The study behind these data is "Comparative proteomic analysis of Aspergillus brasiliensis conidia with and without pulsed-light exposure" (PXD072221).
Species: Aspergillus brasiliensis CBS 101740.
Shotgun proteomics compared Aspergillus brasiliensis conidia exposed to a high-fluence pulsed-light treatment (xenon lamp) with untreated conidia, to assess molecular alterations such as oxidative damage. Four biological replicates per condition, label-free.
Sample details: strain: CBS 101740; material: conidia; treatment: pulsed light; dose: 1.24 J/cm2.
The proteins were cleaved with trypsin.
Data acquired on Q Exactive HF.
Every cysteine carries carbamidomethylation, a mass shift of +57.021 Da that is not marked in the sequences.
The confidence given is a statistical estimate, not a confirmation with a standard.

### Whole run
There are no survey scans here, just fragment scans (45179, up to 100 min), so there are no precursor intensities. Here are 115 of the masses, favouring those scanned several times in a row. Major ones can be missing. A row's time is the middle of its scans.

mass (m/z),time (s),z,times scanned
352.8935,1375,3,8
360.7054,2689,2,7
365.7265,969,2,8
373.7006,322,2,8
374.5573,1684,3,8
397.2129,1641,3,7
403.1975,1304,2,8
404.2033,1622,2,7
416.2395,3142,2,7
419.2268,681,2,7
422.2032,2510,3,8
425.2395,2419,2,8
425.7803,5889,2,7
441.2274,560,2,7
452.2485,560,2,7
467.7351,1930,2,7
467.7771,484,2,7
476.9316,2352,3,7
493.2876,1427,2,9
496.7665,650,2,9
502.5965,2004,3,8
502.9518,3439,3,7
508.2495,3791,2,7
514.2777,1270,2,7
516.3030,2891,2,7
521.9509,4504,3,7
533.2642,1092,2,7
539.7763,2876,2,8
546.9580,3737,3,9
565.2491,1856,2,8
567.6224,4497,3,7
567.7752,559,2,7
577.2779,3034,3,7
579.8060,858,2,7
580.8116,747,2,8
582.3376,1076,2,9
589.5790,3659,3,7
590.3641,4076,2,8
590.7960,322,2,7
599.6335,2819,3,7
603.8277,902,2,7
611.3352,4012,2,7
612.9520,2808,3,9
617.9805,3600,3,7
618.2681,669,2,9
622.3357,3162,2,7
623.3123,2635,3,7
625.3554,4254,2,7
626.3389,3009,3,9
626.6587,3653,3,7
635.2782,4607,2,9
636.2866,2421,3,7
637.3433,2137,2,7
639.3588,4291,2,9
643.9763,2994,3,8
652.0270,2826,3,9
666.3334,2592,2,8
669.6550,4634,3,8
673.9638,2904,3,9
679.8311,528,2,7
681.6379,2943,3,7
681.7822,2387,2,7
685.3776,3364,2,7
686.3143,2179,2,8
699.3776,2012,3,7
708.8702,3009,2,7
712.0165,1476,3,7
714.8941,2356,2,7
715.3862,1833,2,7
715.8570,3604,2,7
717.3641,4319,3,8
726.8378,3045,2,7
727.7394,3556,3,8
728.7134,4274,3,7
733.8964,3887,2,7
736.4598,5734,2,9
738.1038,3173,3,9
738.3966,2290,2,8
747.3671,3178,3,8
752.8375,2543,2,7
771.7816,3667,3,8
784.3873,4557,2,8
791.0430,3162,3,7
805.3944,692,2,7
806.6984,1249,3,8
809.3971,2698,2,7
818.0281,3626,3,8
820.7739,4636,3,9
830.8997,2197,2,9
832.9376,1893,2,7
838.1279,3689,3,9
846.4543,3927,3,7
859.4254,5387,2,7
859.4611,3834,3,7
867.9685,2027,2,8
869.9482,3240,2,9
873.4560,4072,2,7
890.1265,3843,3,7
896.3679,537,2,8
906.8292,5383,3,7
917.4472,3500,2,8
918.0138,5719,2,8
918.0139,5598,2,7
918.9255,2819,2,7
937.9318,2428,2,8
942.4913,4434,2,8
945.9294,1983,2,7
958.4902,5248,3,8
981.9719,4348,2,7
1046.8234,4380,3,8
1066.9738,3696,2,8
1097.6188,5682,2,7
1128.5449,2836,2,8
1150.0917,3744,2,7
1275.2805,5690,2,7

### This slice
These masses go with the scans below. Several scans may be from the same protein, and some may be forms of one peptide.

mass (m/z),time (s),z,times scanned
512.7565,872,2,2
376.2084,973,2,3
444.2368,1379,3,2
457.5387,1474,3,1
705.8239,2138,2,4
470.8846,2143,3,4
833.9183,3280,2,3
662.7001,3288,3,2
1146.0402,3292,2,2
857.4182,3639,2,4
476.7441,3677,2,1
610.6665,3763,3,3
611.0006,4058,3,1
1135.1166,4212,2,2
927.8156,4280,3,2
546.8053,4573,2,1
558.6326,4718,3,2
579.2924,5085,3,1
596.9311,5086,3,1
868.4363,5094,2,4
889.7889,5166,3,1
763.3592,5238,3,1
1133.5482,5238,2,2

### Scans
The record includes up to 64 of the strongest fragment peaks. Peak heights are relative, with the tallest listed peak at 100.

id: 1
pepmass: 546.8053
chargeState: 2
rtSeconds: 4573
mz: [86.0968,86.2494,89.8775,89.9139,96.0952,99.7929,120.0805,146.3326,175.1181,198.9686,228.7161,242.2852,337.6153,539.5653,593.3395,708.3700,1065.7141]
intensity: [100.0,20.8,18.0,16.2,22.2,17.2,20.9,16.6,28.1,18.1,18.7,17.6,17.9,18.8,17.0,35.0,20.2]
Sequence: SALLDAFLSR, 0.90
Peak identities:
175.1181,y1+ +R
593.3395,y5+
708.3700,y6+ +D
86.0968,Imm-L/I
120.0805,Imm-F

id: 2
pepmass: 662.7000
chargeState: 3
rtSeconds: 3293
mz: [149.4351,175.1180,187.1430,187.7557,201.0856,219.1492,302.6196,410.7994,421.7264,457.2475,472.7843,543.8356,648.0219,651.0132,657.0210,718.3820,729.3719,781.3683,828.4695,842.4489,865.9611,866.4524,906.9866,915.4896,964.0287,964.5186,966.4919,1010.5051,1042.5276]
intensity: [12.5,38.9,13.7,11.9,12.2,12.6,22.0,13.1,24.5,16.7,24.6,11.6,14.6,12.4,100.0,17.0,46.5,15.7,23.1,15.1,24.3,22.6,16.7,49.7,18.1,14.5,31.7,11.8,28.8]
Sequence: RVSGGNSALAEVVNSLTRR, 0.90
Peak identities:
175.1180,y1+ +R
472.7843,y8++
865.9611,y17++
915.4896,y18++ +V
457.2475,b5+
729.3719,b8+ +NSA
842.4489,b9+ +L
421.7264,b9++
1042.5276,b11+ +AE
828.4695,y7-NH3+
906.9866,y18-NH3++
657.0210,prec-NH3+++
201.0856,int(AE)

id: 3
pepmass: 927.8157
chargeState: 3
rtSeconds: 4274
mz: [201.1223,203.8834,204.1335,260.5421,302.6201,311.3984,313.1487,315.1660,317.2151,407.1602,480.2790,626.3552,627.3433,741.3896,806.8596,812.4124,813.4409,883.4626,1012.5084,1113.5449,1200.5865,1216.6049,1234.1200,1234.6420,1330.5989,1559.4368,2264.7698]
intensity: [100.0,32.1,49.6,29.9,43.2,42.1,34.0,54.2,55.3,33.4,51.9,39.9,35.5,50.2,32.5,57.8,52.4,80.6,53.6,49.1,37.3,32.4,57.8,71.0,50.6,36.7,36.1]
Sequence: TVNPNTSLIKIDGVESTEAANFYLGK, 0.90
Peak identities:
204.1335,y2+ +GK
317.2151,y3+ +L
480.2790,y4+ +Y
627.3433,y5+ +F
741.3896,y6+ +N
812.4124,y7+ +A
883.4626,y8+ +A
1012.5084,y9+ +E
1113.5449,y10+ +T
1200.5865,y11+ +S
1234.1200,y23++
201.1223,b2+ +TV
315.1660,b3+ +N
313.1487,int(PNT)

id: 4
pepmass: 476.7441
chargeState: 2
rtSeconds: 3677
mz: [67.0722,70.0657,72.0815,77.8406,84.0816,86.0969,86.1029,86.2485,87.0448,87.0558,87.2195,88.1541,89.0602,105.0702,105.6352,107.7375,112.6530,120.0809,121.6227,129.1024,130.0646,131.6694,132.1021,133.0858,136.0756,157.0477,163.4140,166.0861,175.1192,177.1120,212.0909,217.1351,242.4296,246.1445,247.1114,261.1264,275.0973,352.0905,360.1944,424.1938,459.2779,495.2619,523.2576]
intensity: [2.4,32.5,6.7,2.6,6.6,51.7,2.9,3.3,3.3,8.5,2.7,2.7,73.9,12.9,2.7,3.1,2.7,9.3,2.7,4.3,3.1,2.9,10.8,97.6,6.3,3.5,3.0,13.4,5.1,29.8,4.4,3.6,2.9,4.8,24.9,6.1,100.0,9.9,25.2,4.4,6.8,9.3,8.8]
Sequence: VM[Oxidation]LYPSNI, 0.99
Peak identities:
132.1021,y1+ +I
246.1445,y2+ +N
247.1114,b2+ +VM[Oxidation]
360.1944,b3+ +L
523.2576,b4+ +Y
495.2619,a4+
70.0657,Imm-P
72.0815,Imm-V
86.0969,Imm-L/I
87.0558,Imm-N
136.0756,Imm-Y

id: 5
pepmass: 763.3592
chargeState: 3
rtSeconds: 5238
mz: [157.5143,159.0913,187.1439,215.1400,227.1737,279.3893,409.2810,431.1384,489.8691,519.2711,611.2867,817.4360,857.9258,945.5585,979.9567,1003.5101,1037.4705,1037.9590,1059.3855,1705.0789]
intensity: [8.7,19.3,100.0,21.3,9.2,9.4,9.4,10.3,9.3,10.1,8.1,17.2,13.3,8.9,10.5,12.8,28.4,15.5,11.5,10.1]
Sequence: TIDEDAYDNILWNALGDSLK + a sodium ion in place of a proton (+21.982 Da) (site open), 0.40 or something else, 0.60
Peak identities:
519.2711,y5+
817.4360,y8+ +NAL
1003.5101,y9+ +W
857.9258,y15++
979.9567,y17++ +ED
1037.4705,y18++ +D
215.1400,b2+ +TI
1059.3855,b9+
187.1439,a2+
227.1737,int(IL)
431.1384,int(DEDA)
159.0913,Imm-W

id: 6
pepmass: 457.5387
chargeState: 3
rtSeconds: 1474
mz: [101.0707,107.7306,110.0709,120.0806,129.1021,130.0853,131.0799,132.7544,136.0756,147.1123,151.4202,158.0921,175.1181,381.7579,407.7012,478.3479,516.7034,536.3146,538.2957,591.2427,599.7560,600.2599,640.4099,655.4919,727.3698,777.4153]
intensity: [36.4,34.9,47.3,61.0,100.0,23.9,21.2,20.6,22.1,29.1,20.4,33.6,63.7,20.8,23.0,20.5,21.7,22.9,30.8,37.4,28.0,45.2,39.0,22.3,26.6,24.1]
Sequence: no reliable match

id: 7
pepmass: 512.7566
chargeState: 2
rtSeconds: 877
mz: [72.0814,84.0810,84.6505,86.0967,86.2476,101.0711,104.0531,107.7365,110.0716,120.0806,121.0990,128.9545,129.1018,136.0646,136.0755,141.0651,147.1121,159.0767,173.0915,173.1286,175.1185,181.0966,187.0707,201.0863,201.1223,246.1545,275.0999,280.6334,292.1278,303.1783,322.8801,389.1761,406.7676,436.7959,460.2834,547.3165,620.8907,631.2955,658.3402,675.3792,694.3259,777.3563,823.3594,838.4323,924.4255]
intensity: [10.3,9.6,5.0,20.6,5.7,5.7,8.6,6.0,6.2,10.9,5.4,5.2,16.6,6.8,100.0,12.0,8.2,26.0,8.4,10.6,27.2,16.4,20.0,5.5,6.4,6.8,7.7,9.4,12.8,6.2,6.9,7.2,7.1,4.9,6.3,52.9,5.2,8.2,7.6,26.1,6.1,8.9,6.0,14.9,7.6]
Sequence: GEYQSTIAR, 0.99
Peak identities:
175.1185,y1+ +R
246.1545,y2+ +A
460.2834,y4+ +TI
547.3165,y5+ +S
675.3792,y6+ +Q
838.4323,y7+ +Y
187.0707,b2+ +GE
658.3402,y6-NH3+
159.0767,a2+
292.1278,int(YQ)
86.0967,Imm-L/I
101.0711,Imm-Q
136.0755,Imm-Y

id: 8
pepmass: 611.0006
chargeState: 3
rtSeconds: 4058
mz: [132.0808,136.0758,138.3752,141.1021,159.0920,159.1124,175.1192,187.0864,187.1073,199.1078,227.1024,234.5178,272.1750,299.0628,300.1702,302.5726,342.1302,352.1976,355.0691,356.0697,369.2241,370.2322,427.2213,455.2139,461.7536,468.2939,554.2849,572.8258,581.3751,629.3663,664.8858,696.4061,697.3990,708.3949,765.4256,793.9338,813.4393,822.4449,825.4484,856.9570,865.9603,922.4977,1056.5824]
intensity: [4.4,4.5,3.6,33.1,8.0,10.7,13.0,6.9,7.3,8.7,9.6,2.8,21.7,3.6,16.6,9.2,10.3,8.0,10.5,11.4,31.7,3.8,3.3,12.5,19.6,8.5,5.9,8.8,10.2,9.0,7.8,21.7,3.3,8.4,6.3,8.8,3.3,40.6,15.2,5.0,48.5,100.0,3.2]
Sequence: VSGGNSALAEVVNSLTRR as its M+1 isotope, 0.99
Peak identities:
175.1192,y1+ +R
572.8258,y10++
629.3663,y11++ +L
664.8858,y12++ +A
708.3949,y13++ +S
765.4256,y14++ +N
793.9338,y15++ +G
822.4449,y16++ +G
865.9603,y17++ +S
187.1073,b2+ +VS
1056.5824,y9-NH3+
813.4393,y16-H2O++
856.9570,y17-H2O++
159.1124,a2+

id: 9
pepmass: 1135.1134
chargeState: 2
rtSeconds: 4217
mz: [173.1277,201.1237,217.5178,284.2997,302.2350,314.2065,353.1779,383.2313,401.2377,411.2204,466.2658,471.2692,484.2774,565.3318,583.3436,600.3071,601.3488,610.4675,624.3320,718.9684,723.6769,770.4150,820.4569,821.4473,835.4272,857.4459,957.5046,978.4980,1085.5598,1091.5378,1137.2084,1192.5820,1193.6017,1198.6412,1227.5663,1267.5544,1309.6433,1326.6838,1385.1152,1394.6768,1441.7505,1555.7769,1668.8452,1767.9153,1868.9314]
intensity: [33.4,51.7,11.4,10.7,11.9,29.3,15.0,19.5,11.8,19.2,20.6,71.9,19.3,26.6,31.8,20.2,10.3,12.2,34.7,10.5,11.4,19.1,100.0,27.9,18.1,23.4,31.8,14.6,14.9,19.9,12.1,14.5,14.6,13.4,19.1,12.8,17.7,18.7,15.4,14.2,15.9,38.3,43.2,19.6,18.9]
Sequence: SILSTVINDQLQHPVGGVTYK, 0.99
Peak identities:
411.2204,y3+ +TYK
624.3320,y6+ +GGV
820.4569,y8+ +PV
957.5046,y9+ +H
1085.5598,y10+ +Q
1198.6412,y11+ +L
1326.6838,y12+ +Q
1441.7505,y13+ +D
1555.7769,y14+ +N
1668.8452,y15+ +I
1767.9153,y16+ +V
978.4980,y18++ +ST
201.1237,b2+ +SI
314.2065,b3+ +L
401.2377,b4+ +S
601.3488,b6+ +TV
383.2313,b4-H2O+
484.2774,b5-H2O+
583.3436,b6-H2O+
173.1277,a2+

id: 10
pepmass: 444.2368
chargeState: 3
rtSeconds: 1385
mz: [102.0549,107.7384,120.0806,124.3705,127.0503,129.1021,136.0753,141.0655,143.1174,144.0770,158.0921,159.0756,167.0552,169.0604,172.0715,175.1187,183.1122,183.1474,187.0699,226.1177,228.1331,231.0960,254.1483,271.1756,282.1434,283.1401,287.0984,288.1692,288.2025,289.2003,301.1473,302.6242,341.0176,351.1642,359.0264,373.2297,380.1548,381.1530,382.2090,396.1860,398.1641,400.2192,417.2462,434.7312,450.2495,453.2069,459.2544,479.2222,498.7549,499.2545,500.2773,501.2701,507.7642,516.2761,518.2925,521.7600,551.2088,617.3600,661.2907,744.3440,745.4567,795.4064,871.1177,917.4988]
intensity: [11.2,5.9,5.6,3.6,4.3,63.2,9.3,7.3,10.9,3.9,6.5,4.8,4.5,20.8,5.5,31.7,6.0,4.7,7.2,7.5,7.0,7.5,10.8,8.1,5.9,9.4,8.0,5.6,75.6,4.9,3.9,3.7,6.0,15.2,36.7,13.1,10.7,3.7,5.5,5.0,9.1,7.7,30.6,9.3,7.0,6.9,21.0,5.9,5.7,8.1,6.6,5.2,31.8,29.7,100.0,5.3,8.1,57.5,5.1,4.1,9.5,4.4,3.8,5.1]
Sequence: EGLNGDKVTEIR, 0.99
Peak identities:
175.1187,y1+ +R
288.2025,y2+ +I
417.2462,y3+ +E
518.2925,y4+ +T
617.3600,y5+ +V
745.4567,y6+ +K
373.2297,y6++
917.4988,y8+ +GD
459.2544,y8++
516.2761,y9++ +N
187.0699,b2+ +EG
158.0921,y1-NH3+
271.1756,y2-NH3+
400.2192,y3-NH3+
500.2773,y4-H2O+
501.2701,y4-NH3+
450.2495,y8-H2O++
507.7642,y9-NH3++
169.0604,b2-H2O+
282.1434,b3-H2O+
396.1860,b4-H2O+
453.2069,b5-H2O+
102.0549,a1+
159.0756,a2+
144.0770,int(NG-CO)
172.0715,int(NG)
228.1331,int(LN)
231.0960,int(TE)
287.0984,int(NGD)
301.1473,int(GDK)

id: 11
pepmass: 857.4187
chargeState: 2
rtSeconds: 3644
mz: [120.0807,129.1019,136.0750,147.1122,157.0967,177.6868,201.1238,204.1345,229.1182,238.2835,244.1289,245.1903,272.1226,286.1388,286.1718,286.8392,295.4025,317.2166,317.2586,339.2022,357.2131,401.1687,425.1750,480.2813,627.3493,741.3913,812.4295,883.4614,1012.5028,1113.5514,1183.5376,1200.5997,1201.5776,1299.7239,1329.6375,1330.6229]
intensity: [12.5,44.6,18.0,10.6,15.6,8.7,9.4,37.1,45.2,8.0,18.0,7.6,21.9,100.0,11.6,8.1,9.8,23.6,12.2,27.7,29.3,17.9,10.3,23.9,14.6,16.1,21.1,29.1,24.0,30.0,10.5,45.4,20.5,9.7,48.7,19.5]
Relative to scan 3, the neutral mass is about 1067.60 Da lighter. The peaks in common include scan 3's y4+, y5+, y6+, y7+, y8+, y9+, y10+ and y11+.
Sequence: IDGVESTEAANFYLGK, 0.99
Peak identities:
147.1122,y1+ +K
204.1345,y2+ +G
317.2166,y3+ +L
480.2813,y4+ +Y
627.3493,y5+ +F
741.3913,y6+ +N
812.4295,y7+ +A
883.4614,y8+ +A
1012.5028,y9+ +E
1113.5514,y10+ +T
1200.5997,y11+ +S
1329.6375,y12+ +E
229.1182,b2+ +ID
286.1388,b3+ +G
129.1019,y1-H2O+
201.1238,a2+
157.0967,int(GV)
272.1226,int(DGV)
401.1687,int(DGVE)
120.0807,Imm-F
136.0750,Imm-Y

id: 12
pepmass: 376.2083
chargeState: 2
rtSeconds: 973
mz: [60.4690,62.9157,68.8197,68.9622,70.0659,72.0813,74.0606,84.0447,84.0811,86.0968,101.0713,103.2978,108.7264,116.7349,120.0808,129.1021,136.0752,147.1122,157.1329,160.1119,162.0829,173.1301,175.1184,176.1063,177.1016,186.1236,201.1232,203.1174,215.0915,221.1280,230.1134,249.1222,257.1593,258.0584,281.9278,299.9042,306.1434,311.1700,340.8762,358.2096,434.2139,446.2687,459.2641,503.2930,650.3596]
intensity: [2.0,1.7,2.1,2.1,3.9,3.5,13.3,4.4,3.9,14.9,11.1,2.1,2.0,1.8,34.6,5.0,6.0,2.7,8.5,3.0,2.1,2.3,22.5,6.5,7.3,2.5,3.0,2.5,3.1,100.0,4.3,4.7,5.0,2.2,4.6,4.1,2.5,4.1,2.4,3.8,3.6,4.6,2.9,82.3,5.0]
Sequence: TFGATVR, 0.90
Peak identities:
175.1184,y1+ +R
446.2687,y4+ +ATV
503.2930,y5+ +G
650.3596,y6+ +F
249.1222,b2+ +TF
306.1434,b3+ +G
257.1593,y2-NH3+
358.2096,y3-NH3+
74.0606,a1+
221.1280,a2+
201.1232,int(TV)
230.1134,int(GAT)
72.0813,Imm-V
120.0808,Imm-F

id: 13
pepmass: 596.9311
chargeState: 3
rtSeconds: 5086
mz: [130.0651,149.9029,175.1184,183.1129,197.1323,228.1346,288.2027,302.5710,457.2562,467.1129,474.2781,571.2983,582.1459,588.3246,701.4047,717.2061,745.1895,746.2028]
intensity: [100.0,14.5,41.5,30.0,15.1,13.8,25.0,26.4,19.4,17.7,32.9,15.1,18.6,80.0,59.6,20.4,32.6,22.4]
Sequence: INDADYETLLNWIR + an iron(III) ion in place of three protons (+52.911 Da) (site open), 0.90
Peak identities:
175.1184,y1+ +R
288.2027,y2+ +I
474.2781,y3+ +W
588.3246,y4+ +N
701.4047,y5+ +L
228.1346,b2+ +IN
467.1129,b4+ +D[Cation:Fe]A
582.1459,b5+ +D
745.1895,b6+ +Y
457.2562,y3-NH3+
571.2983,y4-NH3+
717.2061,a6+

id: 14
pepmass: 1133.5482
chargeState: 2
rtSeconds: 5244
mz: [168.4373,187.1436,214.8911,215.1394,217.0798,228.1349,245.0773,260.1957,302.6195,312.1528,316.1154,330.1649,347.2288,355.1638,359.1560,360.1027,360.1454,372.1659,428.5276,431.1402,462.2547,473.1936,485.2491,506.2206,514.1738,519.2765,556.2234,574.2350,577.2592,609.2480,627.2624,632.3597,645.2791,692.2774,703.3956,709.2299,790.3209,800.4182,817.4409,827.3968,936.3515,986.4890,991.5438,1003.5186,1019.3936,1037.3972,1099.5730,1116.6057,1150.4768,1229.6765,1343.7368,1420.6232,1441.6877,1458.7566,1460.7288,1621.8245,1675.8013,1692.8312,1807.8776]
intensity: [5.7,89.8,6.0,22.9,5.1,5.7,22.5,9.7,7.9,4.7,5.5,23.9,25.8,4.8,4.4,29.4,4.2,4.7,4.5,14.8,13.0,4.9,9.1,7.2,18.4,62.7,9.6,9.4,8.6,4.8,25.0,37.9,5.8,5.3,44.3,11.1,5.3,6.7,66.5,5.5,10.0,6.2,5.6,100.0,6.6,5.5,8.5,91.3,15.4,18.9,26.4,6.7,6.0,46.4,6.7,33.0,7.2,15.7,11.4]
Sequence: TIDEDAYDNILWNALGDSLK, 0.99
Peak identities:
260.1957,y2+ +LK
347.2288,y3+ +S
462.2547,y4+ +D
519.2765,y5+ +G
632.3597,y6+ +L
703.3956,y7+ +A
817.4409,y8+ +N
1003.5186,y9+ +W
1116.6057,y10+ +L
1229.6765,y11+ +I
1343.7368,y12+ +N
1458.7566,y13+ +D
1621.8245,y14+ +Y
1692.8312,y15+ +A
1807.8776,y16+ +D
215.1394,b2+ +TI
330.1649,b3+ +D
574.2350,b5+ +ED
645.2791,b6+ +A
1037.3972,b9+ +YDN
1150.4768,b10+ +I
800.4182,y8-NH3+
986.4890,y9-NH3+
1099.5730,y10-NH3+
312.1528,b3-H2O+
556.2234,b5-H2O+
627.2624,b6-H2O+
790.3209,b7-H2O+
1019.3936,b9-H2O+
187.1436,a2+
217.0798,int(DE-CO)
228.1349,int(NI)
245.0773,int(DE)
316.1154,int(EDA)
360.1027,int(DED)
372.1659,int(WNA)
431.1402,int(DEDA)
485.2491,int(LWNA)
506.2206,int(YDNI)

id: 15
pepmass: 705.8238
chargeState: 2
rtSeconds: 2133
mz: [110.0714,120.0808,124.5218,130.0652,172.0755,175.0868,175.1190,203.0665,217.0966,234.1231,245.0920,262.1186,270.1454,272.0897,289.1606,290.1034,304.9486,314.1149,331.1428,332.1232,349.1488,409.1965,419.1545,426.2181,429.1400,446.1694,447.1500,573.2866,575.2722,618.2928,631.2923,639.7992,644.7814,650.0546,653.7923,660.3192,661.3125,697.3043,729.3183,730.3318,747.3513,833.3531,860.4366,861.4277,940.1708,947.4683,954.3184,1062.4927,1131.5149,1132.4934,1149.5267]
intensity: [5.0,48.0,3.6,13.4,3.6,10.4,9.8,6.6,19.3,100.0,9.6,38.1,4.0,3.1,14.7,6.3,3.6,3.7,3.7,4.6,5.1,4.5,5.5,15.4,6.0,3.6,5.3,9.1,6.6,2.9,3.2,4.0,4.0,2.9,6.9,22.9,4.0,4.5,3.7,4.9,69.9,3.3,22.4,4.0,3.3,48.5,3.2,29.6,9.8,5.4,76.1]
Sequence: NFSDSLSSFHNR, 0.99
Peak identities:
175.1190,y1+ +R
289.1606,y2+ +N
426.2181,y3+ +H
573.2866,y4+ +F
660.3192,y5+ +S
747.3513,y6+ +S
860.4366,y7+ +L
947.4683,y8+ +S
1062.4927,y9+ +D
1149.5267,y10+ +S
575.2722,y10++
262.1186,b2+ +NF
349.1488,b3+ +S
409.1965,y3-NH3+
730.3318,y6-NH3+
1131.5149,y10-H2O+
1132.4934,y10-NH3+
639.7992,y11-H2O++
245.0920,b2-NH3+
331.1428,b3-H2O+
332.1232,b3-NH3+
446.1694,b4-H2O+
447.1500,b4-NH3+
234.1231,a2+
697.3043,prec-NH3++
203.0665,int(SD)
110.0714,Imm-H
120.0808,Imm-F

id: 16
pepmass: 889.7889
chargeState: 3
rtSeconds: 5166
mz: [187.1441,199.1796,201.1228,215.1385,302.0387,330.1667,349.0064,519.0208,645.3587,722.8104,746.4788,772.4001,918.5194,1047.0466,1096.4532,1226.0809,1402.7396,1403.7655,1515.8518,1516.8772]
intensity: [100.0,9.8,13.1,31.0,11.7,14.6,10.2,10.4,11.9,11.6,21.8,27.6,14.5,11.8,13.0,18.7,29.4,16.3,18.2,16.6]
Sequence: TIDEDAYDNILWNALGDSLKASLK as its M+2 isotope, 0.50 or something else, 0.50
Peak identities:
746.4788,y7+
918.5194,y9+ +GD
1515.8518,y14+
215.1385,b2+ +TI
330.1667,b3+ +D
201.1228,y4-NH3++
187.1441,a2+

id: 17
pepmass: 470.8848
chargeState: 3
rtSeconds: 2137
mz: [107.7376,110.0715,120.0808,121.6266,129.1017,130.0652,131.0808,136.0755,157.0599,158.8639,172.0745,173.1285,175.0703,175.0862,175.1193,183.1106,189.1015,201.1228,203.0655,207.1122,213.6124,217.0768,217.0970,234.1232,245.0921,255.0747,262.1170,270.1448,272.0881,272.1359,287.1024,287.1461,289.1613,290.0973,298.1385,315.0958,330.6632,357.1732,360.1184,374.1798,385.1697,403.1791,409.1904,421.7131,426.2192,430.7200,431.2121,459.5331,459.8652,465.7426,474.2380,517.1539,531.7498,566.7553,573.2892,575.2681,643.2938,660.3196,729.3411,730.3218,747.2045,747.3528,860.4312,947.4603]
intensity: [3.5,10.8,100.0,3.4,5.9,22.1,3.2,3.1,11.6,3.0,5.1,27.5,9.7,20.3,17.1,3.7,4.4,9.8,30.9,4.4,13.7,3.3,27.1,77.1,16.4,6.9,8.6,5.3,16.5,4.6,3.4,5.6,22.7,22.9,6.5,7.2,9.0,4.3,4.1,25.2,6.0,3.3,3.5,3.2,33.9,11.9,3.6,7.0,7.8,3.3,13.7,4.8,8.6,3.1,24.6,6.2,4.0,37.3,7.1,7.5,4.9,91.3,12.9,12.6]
Same neutral mass as scan 15, in a different charge state and at about the same time. Shared peaks include scan 15's y2+, y3+, y4+, y5+, y6+, y7+, y8+ and y10++.
Sequence: NFSDSLSSFHNR, 0.99
Peak identities:
175.1193,y1+ +R
289.1613,y2+ +N
426.2192,y3+ +H
213.6124,y3++
573.2892,y4+ +F
287.1461,y4++
660.3196,y5+ +S
330.6632,y5++
747.3528,y6+ +S
374.1798,y6++
860.4312,y7+ +L
430.7200,y7++
947.4603,y8+ +S
474.2380,y8++
531.7498,y9++ +D
575.2681,y10++ +S
262.1170,b2+ +NF
272.1359,y2-NH3+
409.1904,y3-NH3+
643.2938,y5-NH3+
729.3411,y6-H2O+
730.3218,y6-NH3+
421.7131,y7-H2O++
566.7553,y10-NH3++
245.0921,b2-NH3+
234.1232,a2+
157.0599,int(SS-H2O)
173.1285,int(SL-CO)
175.0703,int(SS)
183.1106,int(SL-H2O)
201.1228,int(SL)
203.0655,int(SD)
272.0881,int(SDS-H2O)
290.0973,int(SDS)
403.1791,int(SDSL)
110.0715,Imm-H
120.0808,Imm-F

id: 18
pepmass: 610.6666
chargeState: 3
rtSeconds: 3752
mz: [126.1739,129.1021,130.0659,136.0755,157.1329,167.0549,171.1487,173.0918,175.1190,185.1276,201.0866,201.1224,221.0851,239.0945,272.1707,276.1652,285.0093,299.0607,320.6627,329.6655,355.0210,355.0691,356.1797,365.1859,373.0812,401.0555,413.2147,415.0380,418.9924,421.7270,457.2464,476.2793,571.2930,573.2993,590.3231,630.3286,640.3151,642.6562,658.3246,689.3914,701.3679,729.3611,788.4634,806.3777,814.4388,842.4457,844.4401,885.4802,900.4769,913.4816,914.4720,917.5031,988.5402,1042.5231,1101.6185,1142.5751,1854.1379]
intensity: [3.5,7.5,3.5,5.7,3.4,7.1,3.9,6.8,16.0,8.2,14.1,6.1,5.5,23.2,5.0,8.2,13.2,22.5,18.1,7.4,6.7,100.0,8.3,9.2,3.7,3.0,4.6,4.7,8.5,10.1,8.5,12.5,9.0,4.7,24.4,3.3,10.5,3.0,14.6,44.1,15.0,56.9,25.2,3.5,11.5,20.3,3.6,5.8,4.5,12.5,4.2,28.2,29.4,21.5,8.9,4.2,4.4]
Against scan 2, this peptide measures about 156.10 Da lighter. The peaks in common include scan 2's b5+, b8+, b9+, b9++, b11+ and y1+.
Sequence: RVSGGNSALAEVVNSLTR, 0.99
Peak identities:
175.1190,y1+ +R
276.1652,y2+ +T
476.2793,y4+ +SL
590.3231,y5+ +N
689.3914,y6+ +V
788.4634,y7+ +V
917.5031,y8+ +E
988.5402,y9+ +A
1101.6185,y10+ +L
457.2464,b5+
571.2930,b6+ +N
658.3246,b7+ +S
329.6655,b7++
729.3611,b8+ +A
365.1859,b8++
842.4457,b9+ +L
421.7270,b9++
913.4816,b10+ +A
1042.5231,b11+ +E
573.2993,y5-NH3+
900.4769,y8-NH3+
640.3151,b7-H2O+
320.6627,b7-H2O++
356.1797,b8-H2O++
413.2147,b9-NH3++
630.3286,a7+
701.3679,a8+
157.1329,int(AL-CO)
173.0918,int(AE-CO)
185.1276,int(AL)
201.0866,int(AE)
201.1224,int(SL)

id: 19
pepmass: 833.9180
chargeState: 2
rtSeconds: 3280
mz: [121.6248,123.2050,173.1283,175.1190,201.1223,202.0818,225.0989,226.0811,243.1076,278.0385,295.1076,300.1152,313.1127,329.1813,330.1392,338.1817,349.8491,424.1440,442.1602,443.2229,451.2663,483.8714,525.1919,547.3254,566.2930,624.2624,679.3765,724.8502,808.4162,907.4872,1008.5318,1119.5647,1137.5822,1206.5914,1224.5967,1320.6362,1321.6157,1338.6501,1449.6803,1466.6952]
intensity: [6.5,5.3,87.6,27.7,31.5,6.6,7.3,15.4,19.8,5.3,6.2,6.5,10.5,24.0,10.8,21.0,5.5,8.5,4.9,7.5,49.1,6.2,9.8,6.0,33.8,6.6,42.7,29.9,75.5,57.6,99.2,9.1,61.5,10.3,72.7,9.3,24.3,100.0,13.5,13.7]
Sequence: SLQNSETVEIDIYR, 0.99
Peak identities:
175.1190,y1+ +R
338.1817,y2+ +Y
451.2663,y3+ +I
566.2930,y4+ +D
679.3765,y5+ +I
808.4162,y6+ +E
907.4872,y7+ +V
1008.5318,y8+ +T
1137.5822,y9+ +E
1224.5967,y10+ +S
1338.6501,y11+ +N
1466.6952,y12+ +Q
201.1223,b2+ +SL
329.1813,b3+ +Q
443.2229,b4+ +N
1119.5647,y9-H2O+
1206.5914,y10-H2O+
1320.6362,y11-H2O+
1321.6157,y11-NH3+
1449.6803,y12-NH3+
724.8502,y12-H2O++
173.1283,a2+
202.0818,int(NS)
243.1076,int(QN)
330.1392,int(QNS)

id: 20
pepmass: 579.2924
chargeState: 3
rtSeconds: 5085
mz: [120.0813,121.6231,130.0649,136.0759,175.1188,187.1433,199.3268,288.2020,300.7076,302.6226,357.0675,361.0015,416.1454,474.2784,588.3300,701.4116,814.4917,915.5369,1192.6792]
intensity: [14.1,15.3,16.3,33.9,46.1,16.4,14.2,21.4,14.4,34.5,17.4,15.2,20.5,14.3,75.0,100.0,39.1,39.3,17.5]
Compared with scan 13, this peptide measures about 52.92 Da lighter. The peaks in common include scan 13's y1+, y2+, y3+, y4+ and y5+.
Sequence: INDADYETLLNWIR, 0.99
Peak identities:
175.1188,y1+ +R
288.2020,y2+ +I
474.2784,y3+ +W
588.3300,y4+ +N
701.4116,y5+ +L
814.4917,y6+ +L
915.5369,y7+ +T
136.0759,Imm-Y

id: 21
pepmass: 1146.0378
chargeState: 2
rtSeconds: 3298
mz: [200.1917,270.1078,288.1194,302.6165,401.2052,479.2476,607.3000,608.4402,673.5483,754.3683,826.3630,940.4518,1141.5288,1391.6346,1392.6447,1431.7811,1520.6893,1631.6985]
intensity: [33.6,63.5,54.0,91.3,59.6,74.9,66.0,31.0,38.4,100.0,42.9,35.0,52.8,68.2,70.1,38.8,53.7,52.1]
Sequence: ASEILEQESYSNSVFQSGTSK, 0.90
Peak identities:
479.2476,y5+
607.3000,y6+ +Q
754.3683,y7+ +F
1141.5288,y11+
1391.6346,y13+ +SY
1520.6893,y14+ +E
288.1194,b3+ +ASE
401.2052,b4+ +I
1631.6985,y15-NH3+
270.1078,b3-H2O+
1392.6447,y13+ isotope

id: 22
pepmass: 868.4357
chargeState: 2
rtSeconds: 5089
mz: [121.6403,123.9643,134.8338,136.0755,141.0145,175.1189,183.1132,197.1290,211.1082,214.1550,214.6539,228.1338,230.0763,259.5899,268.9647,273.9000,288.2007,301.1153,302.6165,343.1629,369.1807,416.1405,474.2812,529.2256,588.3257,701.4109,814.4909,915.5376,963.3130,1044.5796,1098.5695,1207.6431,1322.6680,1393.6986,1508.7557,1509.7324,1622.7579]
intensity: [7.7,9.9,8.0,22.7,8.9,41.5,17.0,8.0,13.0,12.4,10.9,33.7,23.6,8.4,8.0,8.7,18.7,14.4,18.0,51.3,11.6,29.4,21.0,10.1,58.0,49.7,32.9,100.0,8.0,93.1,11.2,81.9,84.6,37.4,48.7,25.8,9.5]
The same neutral mass as scan 20, at another charge and at about the same time. Recurring here: that scan's y1+, y2+, y3+, y4+, y5+, y6+ and y7+.
Sequence: INDADYETLLNWIR, 0.99
Peak identities:
175.1189,y1+ +R
288.2007,y2+ +I
474.2812,y3+ +W
588.3257,y4+ +N
701.4109,y5+ +L
814.4909,y6+ +L
915.5376,y7+ +T
1044.5796,y8+ +E
1207.6431,y9+ +Y
1322.6680,y10+ +D
1393.6986,y11+ +A
1508.7557,y12+ +D
1622.7579,y13+ +N
228.1338,b2+ +IN
343.1629,b3+ +D
529.2256,b5+ +AD
211.1082,b2-NH3+
230.0763,int(ND)
301.1153,int(NDA)
416.1405,int(NDAD)
136.0755,Imm-Y

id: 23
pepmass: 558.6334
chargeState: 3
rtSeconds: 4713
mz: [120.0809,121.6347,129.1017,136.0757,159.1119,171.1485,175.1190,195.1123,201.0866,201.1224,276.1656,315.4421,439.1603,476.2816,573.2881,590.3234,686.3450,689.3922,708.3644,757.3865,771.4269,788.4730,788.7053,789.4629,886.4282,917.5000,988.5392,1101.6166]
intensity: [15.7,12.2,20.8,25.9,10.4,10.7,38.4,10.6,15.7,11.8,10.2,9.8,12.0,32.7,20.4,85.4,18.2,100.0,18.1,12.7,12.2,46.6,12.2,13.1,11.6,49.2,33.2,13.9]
Compared with scan 18, this peptide measures about 156.10 Da lighter. The peaks in common include that scan's y1+, y2+, y4+, y5+, y6+, y8+, y9+ and y10+. Shifted by that mass: scan 18's b9+ to 686.3450 (b8+ here), b10+ to 757.3865 (b9+ here), b11+ to 886.4282 (b10+ here).
Sequence: VSGGNSALAEVVNSLTR, 0.99
Peak identities:
175.1190,y1+ +R
276.1656,y2+ +T
476.2816,y4+ +SL
590.3234,y5+ +N
689.3922,y6+ +V
917.5000,y8+ +EV
988.5392,y9+ +A
1101.6166,y10+ +L
686.3450,b8+
757.3865,b9+ +A
886.4282,b10+ +E
771.4269,y7-NH3+
159.1119,a2+
201.0866,int(AE)
201.1224,int(SL)

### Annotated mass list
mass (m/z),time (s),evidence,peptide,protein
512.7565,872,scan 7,GEYQSTIAR,Ribosome maturation protein SDO1/SBDS N-terminal domain-containing protein (A0A1L9UNG9)
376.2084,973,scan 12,TFGATVR,Ribosomal protein L35Ae (A0A1L9UVP2)
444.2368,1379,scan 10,EGLNGDKVTEIR,Nephrocystin 3-like N-terminal domain-containing protein (A0A1L9U3L0)
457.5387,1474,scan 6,unknown,-
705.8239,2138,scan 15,NFSDSLSSFHNR,Nephrocystin 3-like N-terminal domain-containing protein (A0A1L9U3L0)
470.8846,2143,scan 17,NFSDSLSSFHNR,Nephrocystin 3-like N-terminal domain-containing protein (A0A1L9U3L0)
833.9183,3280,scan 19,SLQNSETVEIDIYR,Nephrocystin 3-like N-terminal domain-containing protein (A0A1L9U3L0)
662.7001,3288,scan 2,RVSGGNSALAEVVNSLTRR,Nephrocystin 3-like N-terminal domain-containing protein (A0A1L9U3L0)
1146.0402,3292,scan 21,ASEILEQESYSNSVFQSGTSK,Nephrocystin 3-like N-terminal domain-containing protein (A0A1L9U3L0)
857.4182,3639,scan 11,IDGVESTEAANFYLGK,Ribosomal protein L35Ae (A0A1L9UVP2)
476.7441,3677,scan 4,VM[Oxidation]LYPSNI,Ribosomal protein L35Ae (A0A1L9UVP2)
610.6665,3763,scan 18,RVSGGNSALAEVVNSLTR,Nephrocystin 3-like N-terminal domain-containing protein (A0A1L9U3L0)
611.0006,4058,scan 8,VSGGNSALAEVVNSLTRR as its M+1 isotope,Nephrocystin 3-like N-terminal domain-containing protein (A0A1L9U3L0)
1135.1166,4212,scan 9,SILSTVINDQLQHPVGGVTYK,Nephrocystin 3-like N-terminal domain-containing protein (A0A1L9U3L0)
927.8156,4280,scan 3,TVNPNTSLIKIDGVESTEAANFYLGK,Ribosomal protein L35Ae (A0A1L9UVP2)
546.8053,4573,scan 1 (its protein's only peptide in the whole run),SALLDAFLSR,Mitochondrial Rho GTPase (A0A1L9V132) (rests on one peptide)
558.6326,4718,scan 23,VSGGNSALAEVVNSLTR,Nephrocystin 3-like N-terminal domain-containing protein (A0A1L9U3L0)
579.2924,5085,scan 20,INDADYETLLNWIR,Nephrocystin 3-like N-terminal domain-containing protein (A0A1L9U3L0)
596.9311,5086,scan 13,INDADYETLLNWIR + an iron(III) ion in place of three protons (+52.911 Da) (site open),Nephrocystin 3-like N-terminal domain-containing protein (A0A1L9U3L0)
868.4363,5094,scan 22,INDADYETLLNWIR,Nephrocystin 3-like N-terminal domain-containing protein (A0A1L9U3L0)
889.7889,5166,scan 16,TIDEDAYDNILWNALGDSLKASLK as its M+2 isotope (uncertain),"Nephrocystin 3-like N-terminal domain-containing protein (A0A1L9U3L0), if the peptide is right"
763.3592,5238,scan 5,TIDEDAYDNILWNALGDSLK + a sodium ion in place of a proton (+21.982 Da) (site open) (only a guess),"Nephrocystin 3-like N-terminal domain-containing protein (A0A1L9U3L0), if the peptide is right"
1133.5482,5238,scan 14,TIDEDAYDNILWNALGDSLK,Nephrocystin 3-like N-terminal domain-containing protein (A0A1L9U3L0)

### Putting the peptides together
- Scans 2, 8, 9, 10, 13, 14, 15, 17, 18, 19, 20, 21, 22 and 23: 11 peptides of Nephrocystin 3-like N-terminal domain-containing protein (ASPBRDRAFT_211648, A0A1L9U3L0). These scans cover residues 28-48, 53-71, 81-94, 216-241, 257-268, 329-349 and 400-419 of its 2059 residues. Scans 5 and 16 may belong here too.
- Scans 3, 4, 11 and 12: 4 peptides of Ribosomal protein L35Ae (ASPBRDRAFT_26215, A0A1L9UVP2). These scans cover residues 24-49 and 95-109 of its 109 residues.